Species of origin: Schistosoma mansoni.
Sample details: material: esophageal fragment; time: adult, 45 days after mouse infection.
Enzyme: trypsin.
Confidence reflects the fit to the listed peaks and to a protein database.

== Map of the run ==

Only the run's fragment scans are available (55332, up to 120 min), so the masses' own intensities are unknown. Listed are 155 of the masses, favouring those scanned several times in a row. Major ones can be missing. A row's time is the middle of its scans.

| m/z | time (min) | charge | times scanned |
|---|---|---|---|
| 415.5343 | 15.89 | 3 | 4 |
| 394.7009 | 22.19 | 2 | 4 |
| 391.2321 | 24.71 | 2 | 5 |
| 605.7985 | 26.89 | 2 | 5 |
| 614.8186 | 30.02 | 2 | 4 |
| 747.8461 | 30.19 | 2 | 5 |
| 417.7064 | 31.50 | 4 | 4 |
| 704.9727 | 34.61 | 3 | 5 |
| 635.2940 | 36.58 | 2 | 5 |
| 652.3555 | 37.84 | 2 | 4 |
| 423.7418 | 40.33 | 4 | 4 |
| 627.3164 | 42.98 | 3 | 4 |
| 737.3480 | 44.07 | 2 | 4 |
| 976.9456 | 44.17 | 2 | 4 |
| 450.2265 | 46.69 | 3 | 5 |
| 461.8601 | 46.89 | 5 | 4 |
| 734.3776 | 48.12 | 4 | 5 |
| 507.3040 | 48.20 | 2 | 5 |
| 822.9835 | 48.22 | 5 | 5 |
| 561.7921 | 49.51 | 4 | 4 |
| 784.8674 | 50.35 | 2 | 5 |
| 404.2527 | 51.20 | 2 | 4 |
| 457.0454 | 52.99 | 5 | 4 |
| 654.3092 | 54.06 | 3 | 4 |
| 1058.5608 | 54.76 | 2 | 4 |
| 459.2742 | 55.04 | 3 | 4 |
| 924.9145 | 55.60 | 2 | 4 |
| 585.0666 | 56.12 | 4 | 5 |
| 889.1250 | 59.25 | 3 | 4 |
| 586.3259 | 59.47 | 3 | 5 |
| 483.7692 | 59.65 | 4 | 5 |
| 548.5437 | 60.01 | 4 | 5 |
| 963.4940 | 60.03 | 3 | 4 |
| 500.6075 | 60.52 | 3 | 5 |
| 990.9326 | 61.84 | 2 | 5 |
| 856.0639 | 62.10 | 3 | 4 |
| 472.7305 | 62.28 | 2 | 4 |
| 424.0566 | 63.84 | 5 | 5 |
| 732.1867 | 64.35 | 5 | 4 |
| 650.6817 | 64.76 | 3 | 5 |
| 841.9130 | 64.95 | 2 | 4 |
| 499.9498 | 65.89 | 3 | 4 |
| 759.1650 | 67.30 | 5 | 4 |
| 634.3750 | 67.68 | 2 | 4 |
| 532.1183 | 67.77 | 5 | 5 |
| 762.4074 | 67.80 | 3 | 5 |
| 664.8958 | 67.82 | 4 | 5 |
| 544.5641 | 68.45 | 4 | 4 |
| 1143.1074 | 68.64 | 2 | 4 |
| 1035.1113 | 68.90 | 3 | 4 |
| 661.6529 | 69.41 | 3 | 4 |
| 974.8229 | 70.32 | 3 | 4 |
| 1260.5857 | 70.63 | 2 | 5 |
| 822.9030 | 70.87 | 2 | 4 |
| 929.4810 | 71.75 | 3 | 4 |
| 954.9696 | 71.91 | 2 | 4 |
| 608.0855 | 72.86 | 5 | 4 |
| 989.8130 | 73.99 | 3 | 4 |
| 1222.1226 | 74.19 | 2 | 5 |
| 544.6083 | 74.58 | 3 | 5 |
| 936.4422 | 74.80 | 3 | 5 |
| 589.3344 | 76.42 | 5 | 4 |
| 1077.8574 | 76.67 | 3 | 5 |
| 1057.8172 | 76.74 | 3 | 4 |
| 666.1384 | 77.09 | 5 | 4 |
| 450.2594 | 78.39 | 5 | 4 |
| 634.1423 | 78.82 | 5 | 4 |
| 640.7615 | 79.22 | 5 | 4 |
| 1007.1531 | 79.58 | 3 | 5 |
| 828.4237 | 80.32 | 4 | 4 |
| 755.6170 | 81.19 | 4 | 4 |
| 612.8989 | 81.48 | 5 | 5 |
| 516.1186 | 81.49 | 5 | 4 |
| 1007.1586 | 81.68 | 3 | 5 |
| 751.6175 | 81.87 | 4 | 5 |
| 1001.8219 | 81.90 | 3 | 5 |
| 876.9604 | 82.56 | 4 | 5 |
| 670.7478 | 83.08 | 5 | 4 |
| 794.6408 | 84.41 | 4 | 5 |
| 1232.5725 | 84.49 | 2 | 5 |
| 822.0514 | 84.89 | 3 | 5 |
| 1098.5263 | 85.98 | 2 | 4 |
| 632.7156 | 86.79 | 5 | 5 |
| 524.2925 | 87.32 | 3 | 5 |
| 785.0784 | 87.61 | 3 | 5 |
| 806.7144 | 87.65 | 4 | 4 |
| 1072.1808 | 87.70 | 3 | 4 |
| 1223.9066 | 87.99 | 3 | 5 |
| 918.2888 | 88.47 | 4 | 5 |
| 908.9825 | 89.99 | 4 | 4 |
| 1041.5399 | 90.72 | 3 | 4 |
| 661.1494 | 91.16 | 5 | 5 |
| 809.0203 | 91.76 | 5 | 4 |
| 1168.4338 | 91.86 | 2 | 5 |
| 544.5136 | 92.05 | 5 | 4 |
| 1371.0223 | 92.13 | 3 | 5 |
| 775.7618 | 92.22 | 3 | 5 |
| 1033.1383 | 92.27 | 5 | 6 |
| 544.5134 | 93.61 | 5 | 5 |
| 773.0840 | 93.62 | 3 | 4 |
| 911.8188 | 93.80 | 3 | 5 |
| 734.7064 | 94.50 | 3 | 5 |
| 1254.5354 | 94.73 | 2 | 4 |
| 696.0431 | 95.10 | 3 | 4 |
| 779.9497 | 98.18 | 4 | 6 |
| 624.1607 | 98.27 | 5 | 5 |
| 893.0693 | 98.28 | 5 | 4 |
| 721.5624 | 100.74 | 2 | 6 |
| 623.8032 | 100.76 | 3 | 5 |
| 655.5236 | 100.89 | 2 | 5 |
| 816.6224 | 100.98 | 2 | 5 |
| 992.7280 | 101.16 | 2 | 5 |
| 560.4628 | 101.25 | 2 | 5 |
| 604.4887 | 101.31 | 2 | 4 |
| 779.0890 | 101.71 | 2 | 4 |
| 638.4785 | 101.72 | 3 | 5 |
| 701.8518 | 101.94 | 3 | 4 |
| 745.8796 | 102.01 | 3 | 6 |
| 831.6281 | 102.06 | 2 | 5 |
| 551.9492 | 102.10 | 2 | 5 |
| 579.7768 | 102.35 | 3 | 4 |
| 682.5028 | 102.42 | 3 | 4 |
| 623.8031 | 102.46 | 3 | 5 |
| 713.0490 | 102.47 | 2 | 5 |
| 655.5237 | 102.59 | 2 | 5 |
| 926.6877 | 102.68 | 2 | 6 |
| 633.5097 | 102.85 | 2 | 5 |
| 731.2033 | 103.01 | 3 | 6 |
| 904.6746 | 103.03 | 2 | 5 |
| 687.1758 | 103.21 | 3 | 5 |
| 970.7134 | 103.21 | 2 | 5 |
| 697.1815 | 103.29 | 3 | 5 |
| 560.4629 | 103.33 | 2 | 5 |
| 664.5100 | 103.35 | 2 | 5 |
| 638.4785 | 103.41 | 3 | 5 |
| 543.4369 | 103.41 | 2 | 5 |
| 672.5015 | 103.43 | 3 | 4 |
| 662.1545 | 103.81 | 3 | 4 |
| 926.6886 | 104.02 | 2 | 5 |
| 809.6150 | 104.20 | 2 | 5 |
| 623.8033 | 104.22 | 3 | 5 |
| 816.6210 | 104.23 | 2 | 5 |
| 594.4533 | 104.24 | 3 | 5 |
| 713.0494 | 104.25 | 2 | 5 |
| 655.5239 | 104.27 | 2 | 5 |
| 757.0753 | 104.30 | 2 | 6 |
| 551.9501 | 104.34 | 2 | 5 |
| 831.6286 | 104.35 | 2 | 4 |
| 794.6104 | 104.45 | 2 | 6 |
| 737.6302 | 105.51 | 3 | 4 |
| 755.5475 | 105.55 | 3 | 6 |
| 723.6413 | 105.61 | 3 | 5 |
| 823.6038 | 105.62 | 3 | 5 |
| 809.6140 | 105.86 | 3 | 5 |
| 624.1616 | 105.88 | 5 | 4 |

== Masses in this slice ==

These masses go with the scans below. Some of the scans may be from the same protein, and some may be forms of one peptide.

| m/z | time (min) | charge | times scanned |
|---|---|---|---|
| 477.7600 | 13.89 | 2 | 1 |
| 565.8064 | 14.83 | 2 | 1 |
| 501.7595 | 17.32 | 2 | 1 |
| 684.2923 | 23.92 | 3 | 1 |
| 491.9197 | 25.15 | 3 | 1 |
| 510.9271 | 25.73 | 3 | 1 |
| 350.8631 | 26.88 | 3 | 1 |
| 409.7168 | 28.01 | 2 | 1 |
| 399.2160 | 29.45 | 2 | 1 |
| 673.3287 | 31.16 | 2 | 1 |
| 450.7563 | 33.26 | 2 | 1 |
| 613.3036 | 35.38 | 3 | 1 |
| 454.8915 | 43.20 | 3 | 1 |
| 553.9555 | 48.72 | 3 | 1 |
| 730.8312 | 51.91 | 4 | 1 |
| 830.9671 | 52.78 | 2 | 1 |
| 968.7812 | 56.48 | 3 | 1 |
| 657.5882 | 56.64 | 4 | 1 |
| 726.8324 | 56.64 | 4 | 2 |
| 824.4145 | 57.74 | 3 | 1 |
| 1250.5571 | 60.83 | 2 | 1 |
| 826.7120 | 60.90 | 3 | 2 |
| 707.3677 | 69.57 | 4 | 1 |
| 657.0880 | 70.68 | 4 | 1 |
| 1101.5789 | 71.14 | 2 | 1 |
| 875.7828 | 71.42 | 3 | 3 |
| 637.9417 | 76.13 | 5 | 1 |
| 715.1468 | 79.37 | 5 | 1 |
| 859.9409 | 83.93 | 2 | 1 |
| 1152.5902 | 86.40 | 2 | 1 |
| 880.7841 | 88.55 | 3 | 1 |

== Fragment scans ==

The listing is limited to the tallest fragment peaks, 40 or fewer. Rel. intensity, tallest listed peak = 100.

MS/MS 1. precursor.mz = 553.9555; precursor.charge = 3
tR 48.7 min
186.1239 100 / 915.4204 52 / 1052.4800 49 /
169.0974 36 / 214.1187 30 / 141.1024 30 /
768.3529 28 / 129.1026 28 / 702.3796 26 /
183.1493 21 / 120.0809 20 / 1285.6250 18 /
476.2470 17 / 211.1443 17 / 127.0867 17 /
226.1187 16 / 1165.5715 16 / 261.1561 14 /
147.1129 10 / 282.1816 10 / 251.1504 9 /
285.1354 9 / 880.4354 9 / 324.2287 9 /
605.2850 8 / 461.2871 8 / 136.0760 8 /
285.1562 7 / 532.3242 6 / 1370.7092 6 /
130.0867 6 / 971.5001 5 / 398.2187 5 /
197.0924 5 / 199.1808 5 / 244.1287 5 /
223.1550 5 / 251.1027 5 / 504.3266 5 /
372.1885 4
Peptide matches:
* NVAPILHFYESQNK (99%)
From: Adenylate kinase 2 (Smp_061940, A0A3Q0KGQ7)
Peak labels:
| m/z | ion |
|---|---|
| 186.1239 | a2 |
| 915.4204 | y7 |
| 1052.4800 | y8 |
| 169.0974 | int. AP |
| 214.1187 | b2 |
| 141.1024 | int. AP-CO |
| 768.3529 | y6 |
| 129.1026 | y1-H2O |
| 183.1493 | int. PI-CO |
| 120.0809 | imm F |
| 476.2470 | y4 |
| 211.1443 | int. PI |
| 1165.5715 | y9 |
| 261.1561 | y2 |
| 147.1129 | y1 |
| 282.1816 | int. API |
| 251.1504 | int. LH |
| 285.1354 | int. HF |
| 324.2287 | int. PIL |
| 605.2850 | y5 |
| 461.2871 | int. PILH |
| 136.0760 | imm Y |
| 285.1562 | b3 |
| 130.0867 | y1-NH3 |
| 398.2187 | int. LHF |
| 197.0924 | b2-NH3 |
| 244.1287 | y2-NH3 |
| 223.1550 | int. LH-CO |
| 372.1885 | y3-NH3 |

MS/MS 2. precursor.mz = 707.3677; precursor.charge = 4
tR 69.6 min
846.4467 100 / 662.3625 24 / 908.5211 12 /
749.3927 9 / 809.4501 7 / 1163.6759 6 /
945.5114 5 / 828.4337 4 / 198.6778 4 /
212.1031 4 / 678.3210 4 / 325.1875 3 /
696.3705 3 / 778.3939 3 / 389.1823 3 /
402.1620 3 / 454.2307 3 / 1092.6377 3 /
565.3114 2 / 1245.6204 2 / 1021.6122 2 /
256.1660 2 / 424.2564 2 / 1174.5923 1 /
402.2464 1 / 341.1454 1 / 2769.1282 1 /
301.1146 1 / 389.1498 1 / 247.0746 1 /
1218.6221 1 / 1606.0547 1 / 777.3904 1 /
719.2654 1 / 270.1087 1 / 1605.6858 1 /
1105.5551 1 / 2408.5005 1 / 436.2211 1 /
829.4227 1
Peptide matches:
* LKNEPNLVLAAMDATANDVPSPYQVR (99%)
From: a variant or close relative of Probable protein disulfide-isomerase ER-60 (P38658)
Peak labels:
| m/z | ion |
|---|---|
| 846.4467 | y7 |
| 662.3625 | y5 |
| 908.5211 | b8 |
| 749.3927 | y6 |
| 809.4501 | b7 |
| 1163.6759 | b11 |
| 945.5114 | y8 |
| 828.4337 | y7-H2O |
| 212.1031 | int. PN |
| 325.1875 | int. PNL |
| 696.3705 | b6 |
| 389.1823 | int. PYQ |
| 402.1620 | int. TAND |
| 454.2307 | int. EPNL |
| 1092.6377 | b10 |
| 565.3114 | y4 |
| 1245.6204 | y11 |
| 1021.6122 | b9 |
| 256.1660 | int. LAA |
| 424.2564 | int. PNLV |
| 1174.5923 | y10 |
| 402.2464 | y3 |
| 341.1454 | int. NEP |
| 301.1146 | int. AND |
| 389.1498 | int. AAMD |
| 247.0746 | int. MD |
| 829.4227 | y7-NH3 |

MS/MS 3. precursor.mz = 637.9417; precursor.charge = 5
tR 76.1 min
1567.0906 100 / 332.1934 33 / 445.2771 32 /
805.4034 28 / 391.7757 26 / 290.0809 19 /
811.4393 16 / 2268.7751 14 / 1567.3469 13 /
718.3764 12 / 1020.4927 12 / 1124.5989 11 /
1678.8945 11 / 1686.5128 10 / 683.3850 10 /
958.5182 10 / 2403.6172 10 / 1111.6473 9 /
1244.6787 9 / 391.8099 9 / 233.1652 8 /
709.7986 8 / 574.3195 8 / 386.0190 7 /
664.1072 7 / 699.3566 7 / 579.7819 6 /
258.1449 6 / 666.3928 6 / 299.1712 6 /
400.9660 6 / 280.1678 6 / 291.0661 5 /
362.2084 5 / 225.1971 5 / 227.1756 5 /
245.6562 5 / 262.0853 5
Peptide matches:
* IAERYNIC[Carbamidomethyl]HLSTGDILRAIIASGSELGQK (90%)
From: Adenylate kinase 2 (Smp_061940, A0A3Q0KGQ7)
Peak labels:
| m/z | ion |
|---|---|
| 332.1934 | y3 |
| 445.2771 | y4 |
| 805.4034 | y8 |
| 718.3764 | y7 |
| 1020.4927 | b8 |
| 958.5182 | y19++ |
| 574.3195 | y5 |
| 258.1449 | y2-NH3 |
| 299.1712 | int. LGQ |

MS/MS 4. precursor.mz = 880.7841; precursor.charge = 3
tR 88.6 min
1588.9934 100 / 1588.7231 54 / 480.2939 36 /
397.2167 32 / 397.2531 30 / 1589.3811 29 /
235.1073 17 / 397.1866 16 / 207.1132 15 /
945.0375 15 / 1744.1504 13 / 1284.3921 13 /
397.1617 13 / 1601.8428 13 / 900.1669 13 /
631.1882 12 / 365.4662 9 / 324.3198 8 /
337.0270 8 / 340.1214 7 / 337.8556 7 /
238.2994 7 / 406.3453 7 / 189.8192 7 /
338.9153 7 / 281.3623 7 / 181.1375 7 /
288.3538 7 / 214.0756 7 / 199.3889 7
Peptide matches:
* FSLDAFSDFLNKFEDGLLTPHVK (60%)
* another sequence or form (40%)
From: Probable protein disulfide-isomerase ER-60 (P38658), if the peptide is right
Peak labels:
| m/z | ion |
|---|---|
| 480.2939 | y4 |
| 235.1073 | b2 |
| 207.1132 | a2 |

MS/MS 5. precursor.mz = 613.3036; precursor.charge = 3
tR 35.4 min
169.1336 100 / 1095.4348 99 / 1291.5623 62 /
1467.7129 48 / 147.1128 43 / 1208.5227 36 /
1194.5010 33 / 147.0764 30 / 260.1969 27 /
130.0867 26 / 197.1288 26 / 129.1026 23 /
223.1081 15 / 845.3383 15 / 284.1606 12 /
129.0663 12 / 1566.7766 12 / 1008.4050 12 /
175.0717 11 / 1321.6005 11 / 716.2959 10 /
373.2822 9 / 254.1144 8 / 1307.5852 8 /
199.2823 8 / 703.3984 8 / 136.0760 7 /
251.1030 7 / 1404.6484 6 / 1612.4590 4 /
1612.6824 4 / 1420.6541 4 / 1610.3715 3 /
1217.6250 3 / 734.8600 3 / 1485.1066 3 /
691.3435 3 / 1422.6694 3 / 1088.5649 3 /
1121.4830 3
Peptide matches:
* SSPVSYEGGRDTNDIIK (99%)
From: Probable protein disulfide-isomerase ER-60 (P38658)
Peak labels:
| m/z | ion |
|---|---|
| 1467.7129 | y13 |
| 147.1128 | y1 |
| 147.0764 | a2 |
| 260.1969 | y2 |
| 130.0867 | y1-NH3 |
| 129.1026 | y1-H2O |
| 284.1606 | int. SPV |
| 1566.7766 | y14 |
| 175.0717 | b2 |
| 373.2822 | y3 |
| 254.1144 | b3-H2O |
| 703.3984 | y6 |
| 136.0760 | imm Y |
| 1217.6250 | y11 |
| 1088.5649 | y10 |

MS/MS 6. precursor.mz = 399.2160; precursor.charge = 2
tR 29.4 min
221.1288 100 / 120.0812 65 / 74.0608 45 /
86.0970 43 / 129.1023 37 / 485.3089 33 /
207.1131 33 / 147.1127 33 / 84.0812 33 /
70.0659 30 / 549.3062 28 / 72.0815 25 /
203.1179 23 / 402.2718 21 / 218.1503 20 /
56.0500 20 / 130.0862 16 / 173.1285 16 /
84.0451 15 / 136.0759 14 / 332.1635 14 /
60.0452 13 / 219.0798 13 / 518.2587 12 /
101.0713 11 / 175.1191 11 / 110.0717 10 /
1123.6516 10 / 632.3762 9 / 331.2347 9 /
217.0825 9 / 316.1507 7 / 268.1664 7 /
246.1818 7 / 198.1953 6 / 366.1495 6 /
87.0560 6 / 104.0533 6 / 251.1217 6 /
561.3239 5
Peptide matches:
* TFM[Oxidation]ALAK (99%)
From: Probable protein disulfide-isomerase ER-60 (P38658)
Peak labels:
| m/z | ion |
|---|---|
| 221.1288 | a2 |
| 120.0812 | imm F |
| 74.0608 | a1 |
| 86.0970 | imm L/I |
| 129.1023 | y1-H2O |
| 485.3089 | y5-CH4SO |
| 147.1127 | y1 |
| 84.0812 | imm K-NH3 |
| 549.3062 | y5 |
| 402.2718 | y4 |
| 218.1503 | y2 |
| 130.0862 | y1-NH3 |
| 332.1635 | b3-CH4SO |
| 219.0798 | int. M[Oxidation]A |
| 632.3762 | y6-CH4SO |
| 331.2347 | y3 |
| 366.1495 | int. FM[Oxidation]A |
| 104.0533 | imm M |

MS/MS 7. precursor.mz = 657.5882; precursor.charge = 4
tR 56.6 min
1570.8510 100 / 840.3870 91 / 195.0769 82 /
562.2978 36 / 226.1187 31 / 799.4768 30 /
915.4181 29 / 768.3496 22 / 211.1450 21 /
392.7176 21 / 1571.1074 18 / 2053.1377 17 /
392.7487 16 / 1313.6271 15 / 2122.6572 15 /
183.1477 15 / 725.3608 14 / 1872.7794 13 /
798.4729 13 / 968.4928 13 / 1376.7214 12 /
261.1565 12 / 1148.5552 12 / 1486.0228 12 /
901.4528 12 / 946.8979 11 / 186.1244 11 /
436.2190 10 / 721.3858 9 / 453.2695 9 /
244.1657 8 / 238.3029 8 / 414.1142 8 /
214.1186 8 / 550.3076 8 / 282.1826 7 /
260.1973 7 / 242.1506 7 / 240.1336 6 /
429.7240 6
Relative to scan 1, the neutral mass is about 967.48 Da heavier. Recurring here: that scan's y2, y6 and y7.
Peptide matches:
* RLYEYDKNVAPILHFYESQNK (90%)
From: Adenylate kinase 2 (Smp_061940, A0A3Q0KGQ7)
Peak labels:
| m/z | ion |
|---|---|
| 840.3870 | b6 |
| 562.2978 | b4 |
| 915.4181 | y7 |
| 768.3496 | y6 |
| 725.3608 | b5 |
| 968.4928 | b7 |
| 261.1565 | y2 |
| 282.1826 | int. API |

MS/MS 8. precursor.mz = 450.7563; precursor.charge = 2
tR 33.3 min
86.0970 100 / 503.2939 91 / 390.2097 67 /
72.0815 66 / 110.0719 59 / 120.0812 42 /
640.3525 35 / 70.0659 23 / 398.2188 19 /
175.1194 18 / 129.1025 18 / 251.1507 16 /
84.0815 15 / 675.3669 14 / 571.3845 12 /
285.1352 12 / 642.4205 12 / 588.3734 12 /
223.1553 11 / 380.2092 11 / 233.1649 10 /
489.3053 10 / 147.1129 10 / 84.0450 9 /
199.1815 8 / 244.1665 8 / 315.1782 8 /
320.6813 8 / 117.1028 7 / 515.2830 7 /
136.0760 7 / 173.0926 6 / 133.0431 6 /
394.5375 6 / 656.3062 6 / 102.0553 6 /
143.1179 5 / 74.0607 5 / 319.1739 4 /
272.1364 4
Peptide matches:
* LFHLASGR (99%)
From: Adenylate kinase 2 (Smp_061940, A0A3Q0KGQ7)
Peak labels:
| m/z | ion |
|---|---|
| 86.0970 | imm L/I |
| 503.2939 | y5 |
| 390.2097 | y4 |
| 110.0719 | imm H |
| 120.0812 | imm F |
| 640.3525 | y6 |
| 398.2188 | b3 |
| 175.1194 | y1 |
| 251.1507 | int. HL |
| 285.1352 | int. FH |
| 223.1553 | int. HL-CO |
| 380.2092 | b3-H2O |
| 233.1649 | a2 |
| 320.6813 | y6++ |
| 319.1739 | y3 |

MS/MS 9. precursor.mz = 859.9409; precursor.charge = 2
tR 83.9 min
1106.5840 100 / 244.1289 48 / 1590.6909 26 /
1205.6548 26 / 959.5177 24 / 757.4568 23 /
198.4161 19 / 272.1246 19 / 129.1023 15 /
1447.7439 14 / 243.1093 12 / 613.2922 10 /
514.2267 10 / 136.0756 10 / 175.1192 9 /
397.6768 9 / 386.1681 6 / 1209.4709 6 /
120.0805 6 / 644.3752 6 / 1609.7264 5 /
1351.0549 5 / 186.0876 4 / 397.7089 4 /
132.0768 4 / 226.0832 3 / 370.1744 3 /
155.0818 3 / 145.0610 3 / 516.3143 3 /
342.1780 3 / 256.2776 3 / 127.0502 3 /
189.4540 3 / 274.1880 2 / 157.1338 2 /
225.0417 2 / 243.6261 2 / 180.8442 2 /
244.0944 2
Peptide matches:
* [Carbamidomethyl]-DVNQVFSDIQELVR (70%)
* another sequence or form (30%)
From: Adenylate kinase 2 (Smp_061940, A0A3Q0KGQ7), if the peptide is right
Peak labels:
| m/z | ion |
|---|---|
| 1106.5840 | y9 |
| 244.1289 | a2 |
| 1205.6548 | y10 |
| 959.5177 | y8 |
| 757.4568 | y6 |
| 272.1246 | b2 |
| 1447.7439 | y12 |
| 243.1093 | int. NQ |
| 613.2922 | b5 |
| 514.2267 | b4 |
| 175.1192 | y1 |
| 386.1681 | b3 |
| 120.0805 | imm F |
| 644.3752 | y5 |
| 145.0610 | a1 |
| 516.3143 | y4 |
| 342.1780 | int. VNQ |
| 274.1880 | y2 |

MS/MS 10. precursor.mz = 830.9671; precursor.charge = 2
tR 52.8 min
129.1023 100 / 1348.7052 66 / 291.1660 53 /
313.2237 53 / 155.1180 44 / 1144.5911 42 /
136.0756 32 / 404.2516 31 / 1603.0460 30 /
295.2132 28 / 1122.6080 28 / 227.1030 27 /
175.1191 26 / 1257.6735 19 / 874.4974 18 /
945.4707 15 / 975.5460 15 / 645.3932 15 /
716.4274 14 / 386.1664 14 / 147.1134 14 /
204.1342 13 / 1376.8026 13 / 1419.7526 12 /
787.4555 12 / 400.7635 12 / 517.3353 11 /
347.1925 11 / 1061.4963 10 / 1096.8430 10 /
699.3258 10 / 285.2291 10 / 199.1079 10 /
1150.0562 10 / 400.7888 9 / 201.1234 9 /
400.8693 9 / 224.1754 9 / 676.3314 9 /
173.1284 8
Peptide matches:
* KLAPEFTSAAQIISGK (99%)
From: Probable protein disulfide-isomerase ER-60 (P38658)
Peak labels:
| m/z | ion |
|---|---|
| 129.1023 | y1-H2O |
| 1348.7052 | y13 |
| 291.1660 | y3 |
| 313.2237 | b3 |
| 1144.5911 | b11 |
| 404.2516 | y4 |
| 295.2132 | b3-H2O |
| 1122.6080 | y11 |
| 227.1030 | int. PE |
| 1257.6735 | b12 |
| 874.4974 | y9 |
| 975.5460 | y10 |
| 645.3932 | y6 |
| 716.4274 | y7 |
| 147.1134 | y1 |
| 204.1342 | y2 |
| 1419.7526 | y14 |
| 787.4555 | y8 |
| 517.3353 | y5 |
| 285.2291 | a3 |
| 199.1079 | int. PE-CO |
| 201.1234 | int. IS |
| 224.1754 | b2-H2O |
| 173.1284 | int. IS-CO |

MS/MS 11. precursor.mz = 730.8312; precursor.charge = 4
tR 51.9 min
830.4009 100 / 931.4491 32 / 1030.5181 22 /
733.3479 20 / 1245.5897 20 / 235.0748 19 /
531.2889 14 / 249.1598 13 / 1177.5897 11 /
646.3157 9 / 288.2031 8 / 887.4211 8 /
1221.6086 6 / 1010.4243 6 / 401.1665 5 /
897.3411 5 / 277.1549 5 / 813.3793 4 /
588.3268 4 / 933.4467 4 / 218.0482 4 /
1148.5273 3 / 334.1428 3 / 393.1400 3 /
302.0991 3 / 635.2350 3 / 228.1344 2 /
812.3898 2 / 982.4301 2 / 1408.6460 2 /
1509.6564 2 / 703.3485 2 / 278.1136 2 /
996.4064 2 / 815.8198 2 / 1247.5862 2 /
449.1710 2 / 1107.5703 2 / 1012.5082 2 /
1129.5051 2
Peptide matches:
* SM[Oxidation]VDDAVFC[Carbamidomethyl]HSHNNLFVTPSDNELR (99%)
From: Probable protein disulfide-isomerase ER-60 (P38658)
Peak labels:
| m/z | ion |
|---|---|
| 830.4009 | y7 |
| 931.4491 | y8 |
| 1030.5181 | y9 |
| 733.3479 | y6 |
| 235.0748 | b2 |
| 531.2889 | y4 |
| 1177.5897 | y10 |
| 646.3157 | y5 |
| 288.2031 | y2 |
| 401.1665 | int. VDDA |
| 813.3793 | y7-NH3 |
| 334.1428 | b3 |
| 302.0991 | int. DDA |
| 635.2350 | b6 |
| 228.1344 | int. NL |
| 812.3898 | y7-H2O |
| 815.8198 | b14++ |
| 449.1710 | b4 |
| 1012.5082 | y9-H2O |

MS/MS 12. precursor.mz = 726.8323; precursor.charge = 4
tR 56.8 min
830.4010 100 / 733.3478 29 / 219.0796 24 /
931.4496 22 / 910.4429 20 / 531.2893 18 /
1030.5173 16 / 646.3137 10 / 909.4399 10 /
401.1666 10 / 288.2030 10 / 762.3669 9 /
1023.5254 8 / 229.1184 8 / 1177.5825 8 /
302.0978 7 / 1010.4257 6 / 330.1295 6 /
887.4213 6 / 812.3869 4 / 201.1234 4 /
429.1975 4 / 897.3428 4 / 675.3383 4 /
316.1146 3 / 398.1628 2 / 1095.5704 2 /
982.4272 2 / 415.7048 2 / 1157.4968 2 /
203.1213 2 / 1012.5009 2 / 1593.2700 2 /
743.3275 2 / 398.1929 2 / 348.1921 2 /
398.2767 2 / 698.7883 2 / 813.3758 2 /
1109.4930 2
Against scan 11, this peptide measures about 16.00 Da lighter. Recurring here: that scan's y2, y4, y5, y6, y7, y8, y9 and y10. Moved by the same mass: scan 11's b2 to 219.0796.
Peptide matches:
* SMVDDAVFC[Carbamidomethyl]HSHNNLFVTPSDNELR (90%)
From: Probable protein disulfide-isomerase ER-60 (P38658)
Peak labels:
| m/z | ion |
|---|---|
| 830.4010 | y7 |
| 733.3478 | y6 |
| 219.0796 | b2 |
| 931.4496 | y8 |
| 531.2893 | y4 |
| 1030.5173 | y9 |
| 646.3137 | y5 |
| 401.1666 | int. VDDA |
| 288.2030 | y2 |
| 1177.5825 | y10 |
| 302.0978 | int. DDA |
| 330.1295 | int. VDD |
| 812.3869 | y7-H2O |
| 201.1234 | int. VT |
| 415.7048 | y7++ |
| 1012.5009 | y9-H2O |
| 348.1921 | int. FVT |
| 813.3758 | y7-NH3 |

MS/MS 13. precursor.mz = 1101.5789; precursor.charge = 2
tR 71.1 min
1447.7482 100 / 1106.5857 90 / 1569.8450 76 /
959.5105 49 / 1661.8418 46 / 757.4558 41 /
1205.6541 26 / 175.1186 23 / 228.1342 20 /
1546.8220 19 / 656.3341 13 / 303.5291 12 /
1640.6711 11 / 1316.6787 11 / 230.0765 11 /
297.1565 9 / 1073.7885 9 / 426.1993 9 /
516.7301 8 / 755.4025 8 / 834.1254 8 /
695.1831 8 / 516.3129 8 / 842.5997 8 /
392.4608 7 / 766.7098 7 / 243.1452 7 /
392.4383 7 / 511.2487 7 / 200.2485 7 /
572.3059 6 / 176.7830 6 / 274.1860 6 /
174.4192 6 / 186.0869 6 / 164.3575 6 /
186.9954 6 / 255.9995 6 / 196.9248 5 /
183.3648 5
Peptide matches:
* INANKDVNQVFSDIQELVR (99%)
From: Adenylate kinase 2 (Smp_061940, A0A3Q0KGQ7)
Peak labels:
| m/z | ion |
|---|---|
| 1447.7482 | y12 |
| 1106.5857 | y9 |
| 959.5105 | y8 |
| 1661.8418 | y14 |
| 757.4558 | y6 |
| 1205.6541 | y10 |
| 175.1186 | y1 |
| 228.1342 | b2 |
| 1546.8220 | y13 |
| 656.3341 | b6 |
| 1316.6787 | y11-NH3 |
| 755.4025 | b7 |
| 516.3129 | y4 |
| 243.1452 | int. NK |
| 274.1860 | y2 |
| 186.0869 | int. NA |

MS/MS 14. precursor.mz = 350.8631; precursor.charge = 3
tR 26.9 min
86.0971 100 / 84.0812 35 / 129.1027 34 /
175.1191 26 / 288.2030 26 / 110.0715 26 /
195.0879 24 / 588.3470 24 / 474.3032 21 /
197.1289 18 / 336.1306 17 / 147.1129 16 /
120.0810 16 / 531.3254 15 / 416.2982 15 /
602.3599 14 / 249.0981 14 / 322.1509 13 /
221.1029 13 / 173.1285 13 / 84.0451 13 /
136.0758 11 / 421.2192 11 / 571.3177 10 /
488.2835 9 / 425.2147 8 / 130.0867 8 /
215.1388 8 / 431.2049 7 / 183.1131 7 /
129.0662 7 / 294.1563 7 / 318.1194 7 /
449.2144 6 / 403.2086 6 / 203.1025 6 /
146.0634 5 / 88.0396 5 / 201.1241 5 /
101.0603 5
Peptide matches:
* [Gln->pyro-Glu]-QHSLADKIR (99%)
From: Putative aquaporin-3 (G4V740)
Peak labels:
| m/z | ion |
|---|---|
| 86.0971 | imm L/I |
| 84.0812 | imm K-NH3 |
| 175.1191 | y1 |
| 288.2030 | y2 |
| 110.0715 | imm H |
| 336.1306 | b3 |
| 531.3254 | y4 |
| 416.2982 | y3 |
| 602.3599 | y5 |
| 249.0981 | b2 |
| 221.1029 | a2 |
| 173.1285 | int. SL-CO |
| 84.0451 | a1 |
| 421.2192 | a4 |
| 431.2049 | b4-H2O |
| 183.1131 | int. SL-H2O |
| 318.1194 | b3-H2O |
| 449.2144 | b4 |
| 88.0396 | imm D |
| 201.1241 | int. SL |

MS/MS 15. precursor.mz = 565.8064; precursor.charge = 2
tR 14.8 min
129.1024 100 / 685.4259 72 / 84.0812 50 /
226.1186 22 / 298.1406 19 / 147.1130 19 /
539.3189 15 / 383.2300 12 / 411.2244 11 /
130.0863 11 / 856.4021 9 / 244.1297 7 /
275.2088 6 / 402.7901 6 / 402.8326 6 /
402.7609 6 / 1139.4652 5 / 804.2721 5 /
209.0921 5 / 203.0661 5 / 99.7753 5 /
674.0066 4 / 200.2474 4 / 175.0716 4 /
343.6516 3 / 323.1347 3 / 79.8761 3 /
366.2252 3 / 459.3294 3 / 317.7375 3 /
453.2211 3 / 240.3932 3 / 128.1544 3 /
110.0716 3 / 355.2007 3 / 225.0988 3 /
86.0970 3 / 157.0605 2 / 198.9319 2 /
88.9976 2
Peptide matches:
* SDDKPEALKK (99%)
From: Adenylate kinase 2 (Smp_061940, A0A3Q0KGQ7)
Peak labels:
| m/z | ion |
|---|---|
| 129.1024 | y1-H2O |
| 685.4259 | y6 |
| 84.0812 | imm K-NH3 |
| 298.1406 | int. PEA |
| 147.1130 | y1 |
| 539.3189 | int. PEALK |
| 411.2244 | int. PEAL |
| 130.0863 | y1-NH3 |
| 856.4021 | b8 |
| 275.2088 | y2 |
| 203.0661 | b2 |
| 175.0716 | a2 |
| 459.3294 | y4 |
| 355.2007 | int. KPE |
| 86.0970 | imm L/I |

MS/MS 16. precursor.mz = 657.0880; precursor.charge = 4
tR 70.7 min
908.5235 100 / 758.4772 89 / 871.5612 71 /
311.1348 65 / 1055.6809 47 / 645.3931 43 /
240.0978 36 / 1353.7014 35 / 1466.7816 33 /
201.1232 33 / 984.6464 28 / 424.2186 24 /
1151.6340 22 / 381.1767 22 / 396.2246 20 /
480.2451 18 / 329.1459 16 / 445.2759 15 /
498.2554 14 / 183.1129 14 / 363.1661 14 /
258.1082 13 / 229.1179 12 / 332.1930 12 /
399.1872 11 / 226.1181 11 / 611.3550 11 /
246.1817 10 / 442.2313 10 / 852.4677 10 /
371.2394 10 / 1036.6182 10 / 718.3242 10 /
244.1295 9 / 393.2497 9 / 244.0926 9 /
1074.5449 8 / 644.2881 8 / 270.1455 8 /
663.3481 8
Peptide matches:
* EVSTVSDVENVLSDDKPTVFAFVK (90%)
From: Probable protein disulfide-isomerase ER-60 (P38658)
Peak labels:
| m/z | ion |
|---|---|
| 908.5235 | y8 |
| 1353.7014 | y12 |
| 1466.7816 | y13 |
| 201.1232 | a2 |
| 1151.6340 | y10 |
| 498.2554 | b5-H2O |
| 229.1179 | b2 |
| 399.1872 | b4-H2O |
| 611.3550 | y5 |
| 246.1817 | y2 |
| 1036.6182 | y9 |
| 718.3242 | b7 |
| 393.2497 | y3 |
| 663.3481 | int. PTVFAF |
Likely also present: EQALILSLLNAK [z=2] - b2 258.1082, b3 329.1459, y3 332.1930, b4 442.2313, y4 445.2759, y6 645.3931, y7 758.4772, y8 871.5612, y9 984.6464, y10 1055.6809

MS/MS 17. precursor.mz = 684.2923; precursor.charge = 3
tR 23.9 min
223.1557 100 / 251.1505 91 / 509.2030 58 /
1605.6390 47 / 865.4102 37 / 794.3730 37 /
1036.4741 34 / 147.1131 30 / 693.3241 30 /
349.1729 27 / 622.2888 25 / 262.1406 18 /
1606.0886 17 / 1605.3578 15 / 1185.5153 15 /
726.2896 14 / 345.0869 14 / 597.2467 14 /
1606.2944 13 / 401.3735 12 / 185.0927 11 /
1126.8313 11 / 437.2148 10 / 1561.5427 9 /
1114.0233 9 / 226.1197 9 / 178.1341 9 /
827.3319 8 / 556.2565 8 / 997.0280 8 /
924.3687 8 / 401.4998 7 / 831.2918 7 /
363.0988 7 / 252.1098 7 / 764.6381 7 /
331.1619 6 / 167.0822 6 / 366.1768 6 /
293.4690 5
Peptide matches: unidentified

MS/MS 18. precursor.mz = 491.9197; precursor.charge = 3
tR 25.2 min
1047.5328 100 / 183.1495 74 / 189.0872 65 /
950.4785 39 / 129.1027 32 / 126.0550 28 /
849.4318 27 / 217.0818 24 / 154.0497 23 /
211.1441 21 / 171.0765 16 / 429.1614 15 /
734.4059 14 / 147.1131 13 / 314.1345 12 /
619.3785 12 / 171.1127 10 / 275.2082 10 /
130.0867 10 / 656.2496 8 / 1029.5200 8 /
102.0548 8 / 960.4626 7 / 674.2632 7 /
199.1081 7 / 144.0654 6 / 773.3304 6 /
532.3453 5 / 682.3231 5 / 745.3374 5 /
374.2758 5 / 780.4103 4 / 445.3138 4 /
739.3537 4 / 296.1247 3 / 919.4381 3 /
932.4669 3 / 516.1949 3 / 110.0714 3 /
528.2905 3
Peptide matches:
* SEPLPTDDSSAVKK (99%)
From: Probable protein disulfide-isomerase ER-60 (P38658)
Peak labels:
| m/z | ion |
|---|---|
| 1047.5328 | y10 |
| 183.1495 | int. PL-CO |
| 189.0872 | a2 |
| 950.4785 | y9 |
| 129.1027 | y1-H2O |
| 849.4318 | y8 |
| 217.0818 | b2 |
| 211.1441 | int. PL |
| 429.1614 | int. PTDD |
| 734.4059 | y7 |
| 147.1131 | y1 |
| 314.1345 | b3 |
| 619.3785 | y6 |
| 171.1127 | int. AV |
| 275.2082 | y2 |
| 130.0867 | y1-NH3 |
| 1029.5200 | y10-H2O |
| 102.0548 | imm E |
| 199.1081 | int. PT |
| 532.3453 | y5 |
| 374.2758 | y3 |
| 445.3138 | y4 |
| 296.1247 | b3-H2O |
| 932.4669 | y9-H2O |
| 516.1949 | int. PTDDS |

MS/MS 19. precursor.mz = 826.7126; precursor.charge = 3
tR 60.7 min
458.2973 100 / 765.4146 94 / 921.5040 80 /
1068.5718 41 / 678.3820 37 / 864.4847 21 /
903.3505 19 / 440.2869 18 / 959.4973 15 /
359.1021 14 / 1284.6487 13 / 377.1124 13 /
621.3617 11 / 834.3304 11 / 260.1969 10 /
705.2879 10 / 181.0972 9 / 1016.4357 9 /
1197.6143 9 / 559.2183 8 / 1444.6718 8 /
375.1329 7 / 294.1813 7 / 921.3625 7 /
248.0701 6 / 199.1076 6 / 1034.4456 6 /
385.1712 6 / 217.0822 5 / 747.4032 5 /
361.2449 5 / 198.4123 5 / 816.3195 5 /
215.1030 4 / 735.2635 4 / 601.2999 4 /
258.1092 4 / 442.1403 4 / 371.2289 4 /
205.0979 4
Peptide matches:
* VDC[Carbamidomethyl]TTQESIC[Carbamidomethyl]SEFGVSGYPTLK (99%)
From: Probable protein disulfide-isomerase ER-60 (P38658)
Peak labels:
| m/z | ion |
|---|---|
| 458.2973 | y4 |
| 765.4146 | y7 |
| 921.5040 | y9 |
| 1068.5718 | y10 |
| 678.3820 | y6 |
| 864.4847 | y8 |
| 903.3505 | b8-H2O |
| 440.2869 | y4-H2O |
| 359.1021 | int. DC[Carbamidomethyl]T-H2O |
| 1284.6487 | y12 |
| 377.1124 | int. DC[Carbamidomethyl]T |
| 621.3617 | y5 |
| 834.3304 | b7 |
| 260.1969 | y2 |
| 705.2879 | b6 |
| 181.0972 | int. PT-H2O |
| 1016.4357 | b9-H2O |
| 1197.6143 | y11 |
| 559.2183 | b5-H2O |
| 1444.6718 | y13 |
| 375.1329 | b3 |
| 921.3625 | b8 |
| 248.0701 | int. C[Carbamidomethyl]S |
| 199.1076 | int. PT |
| 1034.4456 | b9 |
| 217.0822 | int. ES |
| 747.4032 | y7-H2O |
| 361.2449 | y3 |
| 816.3195 | b7-H2O |
| 215.1030 | b2 |
| 258.1092 | int. QE |
| 205.0979 | int. FG |

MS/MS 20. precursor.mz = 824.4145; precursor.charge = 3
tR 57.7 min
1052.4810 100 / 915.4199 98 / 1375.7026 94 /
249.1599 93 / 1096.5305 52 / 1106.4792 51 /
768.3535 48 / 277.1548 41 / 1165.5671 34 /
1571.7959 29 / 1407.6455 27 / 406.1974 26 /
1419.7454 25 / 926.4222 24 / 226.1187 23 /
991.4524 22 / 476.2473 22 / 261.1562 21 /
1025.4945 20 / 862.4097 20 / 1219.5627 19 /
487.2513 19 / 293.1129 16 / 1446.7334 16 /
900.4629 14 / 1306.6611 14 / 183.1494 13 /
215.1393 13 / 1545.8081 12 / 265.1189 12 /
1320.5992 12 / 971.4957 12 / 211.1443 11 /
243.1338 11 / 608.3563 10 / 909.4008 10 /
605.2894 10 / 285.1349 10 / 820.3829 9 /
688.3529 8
Relative to scan 7, this peptide measures about 156.10 Da lighter. Recurring here: scan 7's y2, y6 and y7. Shifted by that mass: scan 7's b4 to 406.1974 (b3 here).
Peptide matches:
* LYEYDKNVAPILHFYESQNK (99%)
From: Adenylate kinase 2 (Smp_061940, A0A3Q0KGQ7)
Peak labels:
| m/z | ion |
|---|---|
| 1052.4810 | y8 |
| 915.4199 | y7 |
| 1375.7026 | y11 |
| 249.1599 | a2 |
| 1096.5305 | b9 |
| 768.3535 | y6 |
| 277.1548 | b2 |
| 1165.5671 | y9 |
| 406.1974 | b3 |
| 1419.7454 | b12 |
| 926.4222 | b7 |
| 476.2473 | y4 |
| 261.1562 | y2 |
| 1025.4945 | b8 |
| 293.1129 | int. YE |
| 1446.7334 | y12 |
| 1306.6611 | b11 |
| 183.1494 | int. PI-CO |
| 1545.8081 | y13 |
| 265.1189 | int. YE-CO |
| 211.1443 | int. PI |
| 608.3563 | int. PILHF |
| 909.4008 | b7-NH3 |
| 605.2894 | y5 |
| 285.1349 | int. HF |
| 688.3529 | y11++ |
Likely also present: LESTLDEMEENLAR [z=2] - b2 243.1338, y7 862.4097, y8 991.4524, y9 1106.4792, y10 1219.5627, y12 1407.6455

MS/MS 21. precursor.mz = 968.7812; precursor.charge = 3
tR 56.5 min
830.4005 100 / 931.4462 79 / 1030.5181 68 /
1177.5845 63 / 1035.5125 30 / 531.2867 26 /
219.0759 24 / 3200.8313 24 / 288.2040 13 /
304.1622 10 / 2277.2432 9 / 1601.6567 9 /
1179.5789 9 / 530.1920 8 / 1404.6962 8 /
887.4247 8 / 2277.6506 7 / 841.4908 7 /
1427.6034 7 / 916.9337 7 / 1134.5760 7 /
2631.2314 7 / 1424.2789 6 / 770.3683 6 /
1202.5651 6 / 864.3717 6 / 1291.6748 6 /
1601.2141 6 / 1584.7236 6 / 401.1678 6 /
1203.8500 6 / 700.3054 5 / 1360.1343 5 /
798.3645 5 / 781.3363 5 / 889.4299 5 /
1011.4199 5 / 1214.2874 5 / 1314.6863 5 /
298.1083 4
Same neutral mass as scan 12, at another charge and at about the same time. The peaks in common include that scan's b2, y2, y4, y7, y8, y9 and y10.
Peptide matches:
* SMVDDAVFC[Carbamidomethyl]HSHNNLFVTPSDNELR (90%)
From: Probable protein disulfide-isomerase ER-60 (P38658)
Peak labels:
| m/z | ion |
|---|---|
| 830.4005 | y7 |
| 931.4462 | y8 |
| 1030.5181 | y9 |
| 1177.5845 | y10 |
| 531.2867 | y4 |
| 219.0759 | b2 |
| 288.2040 | y2 |
| 530.1920 | b5-H2O |
| 1404.6962 | y12 |
| 864.3717 | b15++ |
| 401.1678 | int. VDDA |
| 700.3054 | b7-H2O |

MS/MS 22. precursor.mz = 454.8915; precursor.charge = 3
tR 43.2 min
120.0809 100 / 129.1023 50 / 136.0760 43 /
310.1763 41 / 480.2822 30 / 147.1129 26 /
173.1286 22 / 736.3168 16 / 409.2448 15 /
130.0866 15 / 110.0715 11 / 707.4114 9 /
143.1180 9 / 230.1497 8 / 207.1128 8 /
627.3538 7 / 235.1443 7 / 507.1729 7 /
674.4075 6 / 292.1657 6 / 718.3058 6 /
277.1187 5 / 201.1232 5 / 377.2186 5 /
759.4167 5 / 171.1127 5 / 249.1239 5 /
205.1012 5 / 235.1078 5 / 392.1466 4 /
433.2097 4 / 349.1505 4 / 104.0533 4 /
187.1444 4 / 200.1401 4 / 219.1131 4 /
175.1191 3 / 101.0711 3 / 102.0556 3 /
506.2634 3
Peptide matches:
* TKFEDDFAVYK (99%)
From: Probable protein disulfide-isomerase ER-60 (P38658)
Peak labels:
| m/z | ion |
|---|---|
| 120.0809 | imm F |
| 129.1023 | y1-H2O |
| 136.0760 | imm Y |
| 310.1763 | y2 |
| 480.2822 | y4 |
| 147.1129 | y1 |
| 736.3168 | b6 |
| 409.2448 | y3 |
| 130.0866 | y1-NH3 |
| 143.1180 | int. AV-CO |
| 230.1497 | b2 |
| 627.3538 | y5 |
| 507.1729 | int. FEDD |
| 292.1657 | y2-H2O |
| 718.3058 | b6-H2O |
| 277.1187 | int. FE |
| 377.2186 | b3 |
| 171.1127 | int. AV |
| 249.1239 | int. FE-CO |
| 392.1466 | int. FED |
| 433.2097 | int. DFAV |
| 219.1131 | int. FA |
| 102.0556 | imm E |
| 506.2634 | b4 |

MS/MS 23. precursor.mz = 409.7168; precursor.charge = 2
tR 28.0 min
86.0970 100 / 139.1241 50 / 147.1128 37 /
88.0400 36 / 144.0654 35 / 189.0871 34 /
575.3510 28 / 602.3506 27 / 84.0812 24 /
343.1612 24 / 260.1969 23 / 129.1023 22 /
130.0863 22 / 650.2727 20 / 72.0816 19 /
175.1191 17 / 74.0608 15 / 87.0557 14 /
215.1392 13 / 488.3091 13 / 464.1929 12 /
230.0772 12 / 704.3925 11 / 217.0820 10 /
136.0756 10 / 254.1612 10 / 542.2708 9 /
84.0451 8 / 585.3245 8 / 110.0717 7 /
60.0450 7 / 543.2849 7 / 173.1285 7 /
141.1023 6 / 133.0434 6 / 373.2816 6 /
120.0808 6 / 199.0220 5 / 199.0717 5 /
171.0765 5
Compared with scan 5, this peptide measures about 1019.47 Da lighter. Recurring here: that scan's y1, y2 and y3.
Peptide matches:
* DTNDIIK (99%)
From: Probable protein disulfide-isomerase ER-60 (P38658)
Peak labels:
| m/z | ion |
|---|---|
| 86.0970 | imm L/I |
| 147.1128 | y1 |
| 88.0400 | a1 |
| 189.0871 | a2 |
| 602.3506 | y5 |
| 84.0812 | imm K-NH3 |
| 343.1612 | int. NDI |
| 260.1969 | y2 |
| 129.1023 | y1-H2O |
| 130.0863 | y1-NH3 |
| 74.0608 | imm T |
| 87.0557 | imm N |
| 488.3091 | y4 |
| 230.0772 | int. ND |
| 217.0820 | b2 |
| 585.3245 | y5-NH3 |
| 373.2816 | y3 |
| 199.0717 | b2-H2O |

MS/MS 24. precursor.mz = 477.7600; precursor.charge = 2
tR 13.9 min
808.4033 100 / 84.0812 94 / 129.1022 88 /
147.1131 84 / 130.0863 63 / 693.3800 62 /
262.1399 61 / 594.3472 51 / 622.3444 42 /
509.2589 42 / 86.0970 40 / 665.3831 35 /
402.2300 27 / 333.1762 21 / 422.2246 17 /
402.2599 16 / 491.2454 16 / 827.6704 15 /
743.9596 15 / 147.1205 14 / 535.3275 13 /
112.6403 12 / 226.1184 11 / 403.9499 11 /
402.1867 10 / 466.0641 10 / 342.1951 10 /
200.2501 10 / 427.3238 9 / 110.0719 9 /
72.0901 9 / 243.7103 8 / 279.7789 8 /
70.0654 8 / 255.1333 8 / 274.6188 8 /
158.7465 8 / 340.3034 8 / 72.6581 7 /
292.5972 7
Peptide matches:
* RQHSLADK (99%)
From: Putative aquaporin-3 (G4V740)
Peak labels:
| m/z | ion |
|---|---|
| 808.4033 | b7 |
| 84.0812 | imm K-NH3 |
| 129.1022 | y1-H2O |
| 147.1131 | y1 |
| 130.0863 | y1-NH3 |
| 693.3800 | b6 |
| 262.1399 | y2 |
| 594.3472 | a5 |
| 622.3444 | b5 |
| 509.2589 | b4 |
| 86.0970 | imm L/I |
| 665.3831 | a6 |
| 333.1762 | y3 |
| 422.2246 | b3 |
| 491.2454 | b4-H2O |
| 110.0719 | imm H |
| 255.1333 | b4++ |

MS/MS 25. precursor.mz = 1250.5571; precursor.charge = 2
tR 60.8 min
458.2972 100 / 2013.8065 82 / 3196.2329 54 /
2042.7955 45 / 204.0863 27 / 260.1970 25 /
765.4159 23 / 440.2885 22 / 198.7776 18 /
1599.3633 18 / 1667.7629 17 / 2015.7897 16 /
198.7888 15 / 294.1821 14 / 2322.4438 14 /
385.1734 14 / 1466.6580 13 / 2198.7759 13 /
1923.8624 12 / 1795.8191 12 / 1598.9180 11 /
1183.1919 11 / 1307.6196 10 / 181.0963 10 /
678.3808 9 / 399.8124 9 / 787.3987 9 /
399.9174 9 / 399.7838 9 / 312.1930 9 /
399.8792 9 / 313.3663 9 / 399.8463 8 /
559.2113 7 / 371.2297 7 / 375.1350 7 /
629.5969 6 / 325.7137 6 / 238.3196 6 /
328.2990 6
Peptide matches:
* VDC[Carbamidomethyl]TTQESIC[Carbamidomethyl]SEFGVSGYPTLK with a sodium ion in place of a proton (+21.982 Da) (unlocalised) (40%)
* another sequence or form (60%)
From: Probable protein disulfide-isomerase ER-60 (P38658), if the peptide is right
Peak labels:
| m/z | ion |
|---|---|
| 458.2972 | y4 |
| 2042.7955 | b18 |
| 260.1970 | y2 |
| 765.4159 | y7 |
| 440.2885 | y4-H2O |
| 294.1821 | int. PTL-H2O |
| 1466.6580 | y13 |
| 1923.8624 | y17 |
| 1795.8191 | y16 |
| 678.3808 | y6 |
| 312.1930 | int. PTL |
| 559.2113 | b5-H2O |
| 375.1350 | b3 |

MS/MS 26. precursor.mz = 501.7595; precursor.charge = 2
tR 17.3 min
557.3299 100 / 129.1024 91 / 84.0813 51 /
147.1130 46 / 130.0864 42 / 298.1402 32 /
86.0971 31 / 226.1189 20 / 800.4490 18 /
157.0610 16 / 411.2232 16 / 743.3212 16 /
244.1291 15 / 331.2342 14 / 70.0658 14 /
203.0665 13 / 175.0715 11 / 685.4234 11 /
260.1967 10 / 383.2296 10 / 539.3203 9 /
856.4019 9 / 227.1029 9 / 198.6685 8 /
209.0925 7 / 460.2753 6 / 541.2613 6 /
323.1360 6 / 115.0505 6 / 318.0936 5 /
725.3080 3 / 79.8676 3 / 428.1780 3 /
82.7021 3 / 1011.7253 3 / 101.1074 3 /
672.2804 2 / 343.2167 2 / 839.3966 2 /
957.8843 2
Relative to scan 15, this peptide measures about 128.09 Da lighter. Shared peaks include scan 15's b2, b8 and y1. Moved by the same mass: scan 15's y4 to 331.2342 (y3 here), y6 to 557.3299 (y5 here).
Peptide matches:
* SDDKPEALK (99%)
From: Adenylate kinase 2 (Smp_061940, A0A3Q0KGQ7)
Peak labels:
| m/z | ion |
|---|---|
| 557.3299 | y5 |
| 129.1024 | y1-H2O |
| 84.0813 | imm K-NH3 |
| 147.1130 | y1 |
| 130.0864 | y1-NH3 |
| 298.1402 | int. PEA |
| 86.0971 | imm L/I |
| 800.4490 | y7 |
| 411.2232 | int. PEAL |
| 743.3212 | b7 |
| 244.1291 | int. DK |
| 331.2342 | y3 |
| 70.0658 | imm P |
| 203.0665 | b2 |
| 175.0715 | a2 |
| 685.4234 | y6 |
| 260.1967 | y2 |
| 539.3203 | y5-H2O |
| 856.4019 | b8 |
| 227.1029 | int. PE |
| 209.0925 | int. PE-H2O |
| 460.2753 | y4 |
| 318.0936 | b3 |
| 725.3080 | b7-H2O |
| 428.1780 | b4-H2O |
| 101.1074 | imm K |
| 672.2804 | b6 |
| 343.2167 | y6++ |

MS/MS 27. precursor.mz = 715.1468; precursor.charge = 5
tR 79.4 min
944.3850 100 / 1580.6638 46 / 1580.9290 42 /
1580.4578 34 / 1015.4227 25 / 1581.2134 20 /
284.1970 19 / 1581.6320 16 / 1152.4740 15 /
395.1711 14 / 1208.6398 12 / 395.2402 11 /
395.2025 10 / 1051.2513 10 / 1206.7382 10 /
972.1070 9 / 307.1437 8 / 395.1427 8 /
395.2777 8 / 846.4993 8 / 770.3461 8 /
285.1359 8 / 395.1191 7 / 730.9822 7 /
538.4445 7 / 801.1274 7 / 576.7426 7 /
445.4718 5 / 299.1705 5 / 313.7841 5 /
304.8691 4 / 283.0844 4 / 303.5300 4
Peptide matches:
* LVALNFDEIVNNEEKDVMVVFHAPWC[Carbamidomethyl]GHC[Carbamidomethyl]K with an M+1 precursor (55%)
* another sequence or form (45%)
From: a variant or close relative of Probable protein disulfide-isomerase ER-60 (P38658), if the peptide is right
Peak labels:
| m/z | ion |
|---|---|
| 944.3850 | y7 |
| 1015.4227 | y8 |
| 284.1970 | b3 |
| 1152.4740 | y9 |
| 307.1437 | y2 |
| 576.7426 | y9++ |
| 299.1705 | int. ALN |

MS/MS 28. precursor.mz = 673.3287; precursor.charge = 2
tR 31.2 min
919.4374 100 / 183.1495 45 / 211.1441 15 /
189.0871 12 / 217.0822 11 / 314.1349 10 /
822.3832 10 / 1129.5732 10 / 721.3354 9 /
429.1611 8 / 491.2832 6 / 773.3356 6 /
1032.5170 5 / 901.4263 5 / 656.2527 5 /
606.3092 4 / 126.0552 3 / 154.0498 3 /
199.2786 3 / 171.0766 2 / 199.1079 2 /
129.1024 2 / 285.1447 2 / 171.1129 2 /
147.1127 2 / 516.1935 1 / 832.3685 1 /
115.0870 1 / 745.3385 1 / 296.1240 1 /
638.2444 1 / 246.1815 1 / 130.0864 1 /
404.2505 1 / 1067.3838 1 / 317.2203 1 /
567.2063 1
Compared with scan 18, the neutral mass is about 128.09 Da lighter. Shared peaks include that scan's b2, b3 and y1. Moved by the same mass: that scan's y3 to 246.1815 (y2 here), y4 to 317.2203 (y3 here), y5 to 404.2505 (y4 here), y6 to 491.2832 (y5 here), y7 to 606.3092 (y6 here).
Peptide matches:
* SEPLPTDDSSAVK (99%)
From: Probable protein disulfide-isomerase ER-60 (P38658)
Peak labels:
| m/z | ion |
|---|---|
| 919.4374 | y9 |
| 183.1495 | int. PL-CO |
| 211.1441 | int. PL |
| 189.0871 | a2 |
| 217.0822 | b2 |
| 314.1349 | b3 |
| 822.3832 | y8 |
| 1129.5732 | y11 |
| 721.3354 | y7 |
| 429.1611 | int. PTDD |
| 491.2832 | y5 |
| 1032.5170 | y10 |
| 901.4263 | y9-H2O |
| 606.3092 | y6 |
| 199.1079 | int. PT |
| 129.1024 | y1-H2O |
| 171.1129 | int. AV |
| 147.1127 | y1 |
| 516.1935 | int. PTDDS |
| 296.1240 | b3-H2O |
| 246.1815 | y2 |
| 130.0864 | y1-NH3 |
| 404.2505 | y4 |
| 317.2203 | y3 |

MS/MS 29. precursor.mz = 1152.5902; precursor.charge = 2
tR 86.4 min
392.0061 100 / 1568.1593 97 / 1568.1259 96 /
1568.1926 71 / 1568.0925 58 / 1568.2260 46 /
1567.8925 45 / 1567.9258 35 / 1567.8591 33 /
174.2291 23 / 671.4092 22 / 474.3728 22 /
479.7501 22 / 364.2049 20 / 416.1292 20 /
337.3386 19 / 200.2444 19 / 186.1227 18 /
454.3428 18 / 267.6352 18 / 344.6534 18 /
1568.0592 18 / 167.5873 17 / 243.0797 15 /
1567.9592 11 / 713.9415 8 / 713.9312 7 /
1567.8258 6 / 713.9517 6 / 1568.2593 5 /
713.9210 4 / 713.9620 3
Peptide matches: no reliable match

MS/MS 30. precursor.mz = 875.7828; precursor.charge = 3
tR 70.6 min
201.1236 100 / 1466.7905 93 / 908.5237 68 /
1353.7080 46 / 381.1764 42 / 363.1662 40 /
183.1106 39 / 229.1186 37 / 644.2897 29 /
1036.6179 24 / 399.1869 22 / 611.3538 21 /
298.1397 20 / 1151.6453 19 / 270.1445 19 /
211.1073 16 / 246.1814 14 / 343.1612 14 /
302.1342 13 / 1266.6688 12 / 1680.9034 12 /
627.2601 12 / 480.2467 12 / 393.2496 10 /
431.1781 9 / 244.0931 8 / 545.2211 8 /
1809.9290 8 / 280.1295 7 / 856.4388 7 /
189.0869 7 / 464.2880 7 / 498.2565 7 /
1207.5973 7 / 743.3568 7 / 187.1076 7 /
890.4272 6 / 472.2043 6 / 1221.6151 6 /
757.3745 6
The same neutral mass as scan 16, in a different charge state and at about the same time. Recurring here: scan 16's y2, y3, y5, y8, y9, y10, y12 and y13.
Peptide matches:
* EVSTVSDVENVLSDDKPTVFAFVK (90%)
From: Probable protein disulfide-isomerase ER-60 (P38658)
Peak labels:
| m/z | ion |
|---|---|
| 201.1236 | a2 |
| 1466.7905 | y13 |
| 908.5237 | y8 |
| 1353.7080 | y12 |
| 229.1186 | b2 |
| 1036.6179 | y9 |
| 399.1869 | b4-H2O |
| 611.3538 | y5 |
| 298.1397 | b3-H2O |
| 1151.6453 | y10 |
| 211.1073 | b2-H2O |
| 246.1814 | y2 |
| 343.1612 | int. VEN |
| 302.1342 | int. VSD |
| 1266.6688 | y11 |
| 393.2496 | y3 |
| 431.1781 | int. SDVE |
| 244.0931 | int. EN |
| 189.0869 | int. ST |
| 464.2880 | y4 |
| 498.2565 | b5-H2O |
| 187.1076 | int. VS |

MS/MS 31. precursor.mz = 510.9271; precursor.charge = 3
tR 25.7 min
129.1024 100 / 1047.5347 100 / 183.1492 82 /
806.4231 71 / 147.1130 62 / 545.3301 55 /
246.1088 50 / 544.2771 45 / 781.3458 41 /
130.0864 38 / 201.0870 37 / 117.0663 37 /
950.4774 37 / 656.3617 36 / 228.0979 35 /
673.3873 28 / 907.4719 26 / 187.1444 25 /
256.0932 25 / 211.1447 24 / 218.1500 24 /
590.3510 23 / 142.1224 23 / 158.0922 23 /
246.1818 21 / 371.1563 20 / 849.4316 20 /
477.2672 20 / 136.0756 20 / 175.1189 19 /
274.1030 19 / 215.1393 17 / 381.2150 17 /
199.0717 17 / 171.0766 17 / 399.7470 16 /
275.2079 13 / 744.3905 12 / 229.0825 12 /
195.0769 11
Against scan 18, the neutral mass is about 57.02 Da heavier. The peaks in common include scan 18's y1, y2, y8, y9 and y10. Shifted by that mass: that scan's b2 to 274.1030, b3 to 371.1563.
Peptide matches:
* [Carbamidomethyl]-SEPLPTDDSSAVKK (75%)
* another sequence or form (25%)
From: Probable protein disulfide-isomerase ER-60 (P38658), if the peptide is right
Peak labels:
| m/z | ion |
|---|---|
| 129.1024 | y1-H2O |
| 1047.5347 | y10 |
| 147.1130 | y1 |
| 246.1088 | a2 |
| 130.0864 | y1-NH3 |
| 117.0663 | a1 |
| 950.4774 | y9 |
| 256.0932 | b2-H2O |
| 371.1563 | b3 |
| 849.4316 | y8 |
| 274.1030 | b2 |
| 275.2079 | y2 |

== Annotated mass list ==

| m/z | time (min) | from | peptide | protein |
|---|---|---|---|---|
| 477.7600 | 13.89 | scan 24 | RQHSLADK | Putative aquaporin-3 (G4V740) |
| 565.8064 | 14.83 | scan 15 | SDDKPEALKK | Smp_061940 |
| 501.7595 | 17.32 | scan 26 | SDDKPEALK | Smp_061940 |
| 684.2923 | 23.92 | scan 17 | unassigned | - |
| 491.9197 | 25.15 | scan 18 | SEPLPTDDSSAVKK | Probable protein disulfide-isomerase ER-60 (P38658) |
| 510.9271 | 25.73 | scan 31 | [Carbamidomethyl]-SEPLPTDDSSAVKK (uncertain) | Probable protein disulfide-isomerase ER-60 (P38658), if the peptide is right |
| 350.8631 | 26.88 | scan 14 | [Gln->pyro-Glu]-QHSLADKIR | Putative aquaporin-3 (G4V740) |
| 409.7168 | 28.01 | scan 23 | DTNDIIK | Probable protein disulfide-isomerase ER-60 (P38658) |
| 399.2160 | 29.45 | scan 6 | TFM[Oxidation]ALAK | Probable protein disulfide-isomerase ER-60 (P38658) |
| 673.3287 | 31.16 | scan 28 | SEPLPTDDSSAVK | Probable protein disulfide-isomerase ER-60 (P38658) |
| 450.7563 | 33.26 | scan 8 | LFHLASGR | Smp_061940 |
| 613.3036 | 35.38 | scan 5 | SSPVSYEGGRDTNDIIK | Probable protein disulfide-isomerase ER-60 (P38658) |
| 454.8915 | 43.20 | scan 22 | TKFEDDFAVYK | Probable protein disulfide-isomerase ER-60 (P38658) |
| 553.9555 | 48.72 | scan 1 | NVAPILHFYESQNK | Smp_061940 |
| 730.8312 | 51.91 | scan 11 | SM[Oxidation]VDDAVFC[Carbamidomethyl]HSHNNLFVTPSDNELR | Probable protein disulfide-isomerase ER-60 (P38658) |
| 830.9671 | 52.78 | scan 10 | KLAPEFTSAAQIISGK | Probable protein disulfide-isomerase ER-60 (P38658) |
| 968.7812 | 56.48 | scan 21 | SMVDDAVFC[Carbamidomethyl]HSHNNLFVTPSDNELR | Probable protein disulfide-isomerase ER-60 (P38658) |
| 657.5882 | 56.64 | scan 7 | RLYEYDKNVAPILHFYESQNK | Smp_061940 |
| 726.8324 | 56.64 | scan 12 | SMVDDAVFC[Carbamidomethyl]HSHNNLFVTPSDNELR | Probable protein disulfide-isomerase ER-60 (P38658) |
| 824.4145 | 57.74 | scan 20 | LYEYDKNVAPILHFYESQNK | Smp_061940 |
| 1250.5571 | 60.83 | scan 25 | VDC[Carbamidomethyl]TTQESIC[Carbamidomethyl]SEFGVSGYPTLK, carrying a sodium ion in place of a proton (+21.982 Da) at an undetermined site (only a guess) | Probable protein disulfide-isomerase ER-60 (P38658), if the peptide is right |
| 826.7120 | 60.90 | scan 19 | VDC[Carbamidomethyl]TTQESIC[Carbamidomethyl]SEFGVSGYPTLK | Probable protein disulfide-isomerase ER-60 (P38658) |
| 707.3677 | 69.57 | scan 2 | LKNEPNLVLAAMDATANDVPSPYQVR | a variant or close relative of Probable protein disulfide-isomerase ER-60 (P38658) |
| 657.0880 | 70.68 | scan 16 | EVSTVSDVENVLSDDKPTVFAFVK | Probable protein disulfide-isomerase ER-60 (P38658) |
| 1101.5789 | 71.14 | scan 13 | INANKDVNQVFSDIQELVR | Smp_061940 |
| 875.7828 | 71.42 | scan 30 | EVSTVSDVENVLSDDKPTVFAFVK | Probable protein disulfide-isomerase ER-60 (P38658) |
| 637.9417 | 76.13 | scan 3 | IAERYNIC[Carbamidomethyl]HLSTGDILRAIIASGSELGQK | Smp_061940 |
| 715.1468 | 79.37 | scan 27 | LVALNFDEIVNNEEKDVMVVFHAPWC[Carbamidomethyl]GHC[Carbamidomethyl]K with an M+1 precursor (uncertain) | a variant or close relative of Probable protein disulfide-isomerase ER-60 (P38658), if the peptide is right |
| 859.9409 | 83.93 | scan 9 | [Carbamidomethyl]-DVNQVFSDIQELVR (uncertain) | Smp_061940, if the peptide is right |
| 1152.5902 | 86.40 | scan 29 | unassigned | - |
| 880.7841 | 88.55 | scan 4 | FSLDAFSDFLNKFEDGLLTPHVK (uncertain) | Probable protein disulfide-isomerase ER-60 (P38658), if the peptide is right |

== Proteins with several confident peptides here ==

- Scans 1, 3, 7, 8, 13, 15, 20 and 26: 8 peptides of Adenylate kinase 2 (Smp_061940, A0A3Q0KGQ7). These scans cover residues 39-67, 147-154, 180-210 and 214-232 of its 239 residues. Scan 9 may belong here too.
- Scans 2, 5, 6, 10, 11, 12, 16, 18, 19, 21, 22, 23, 28 and 30: 11 peptides of Probable protein disulfide-isomerase ER-60 (P38658) or of its close relatives. Scans 4, 25, 27 and 31 may belong here too.
- Scans 14 and 24: 2 peptides of Putative aquaporin-3 (G4V740). These scans cover residues 14-23 of its 317 residues.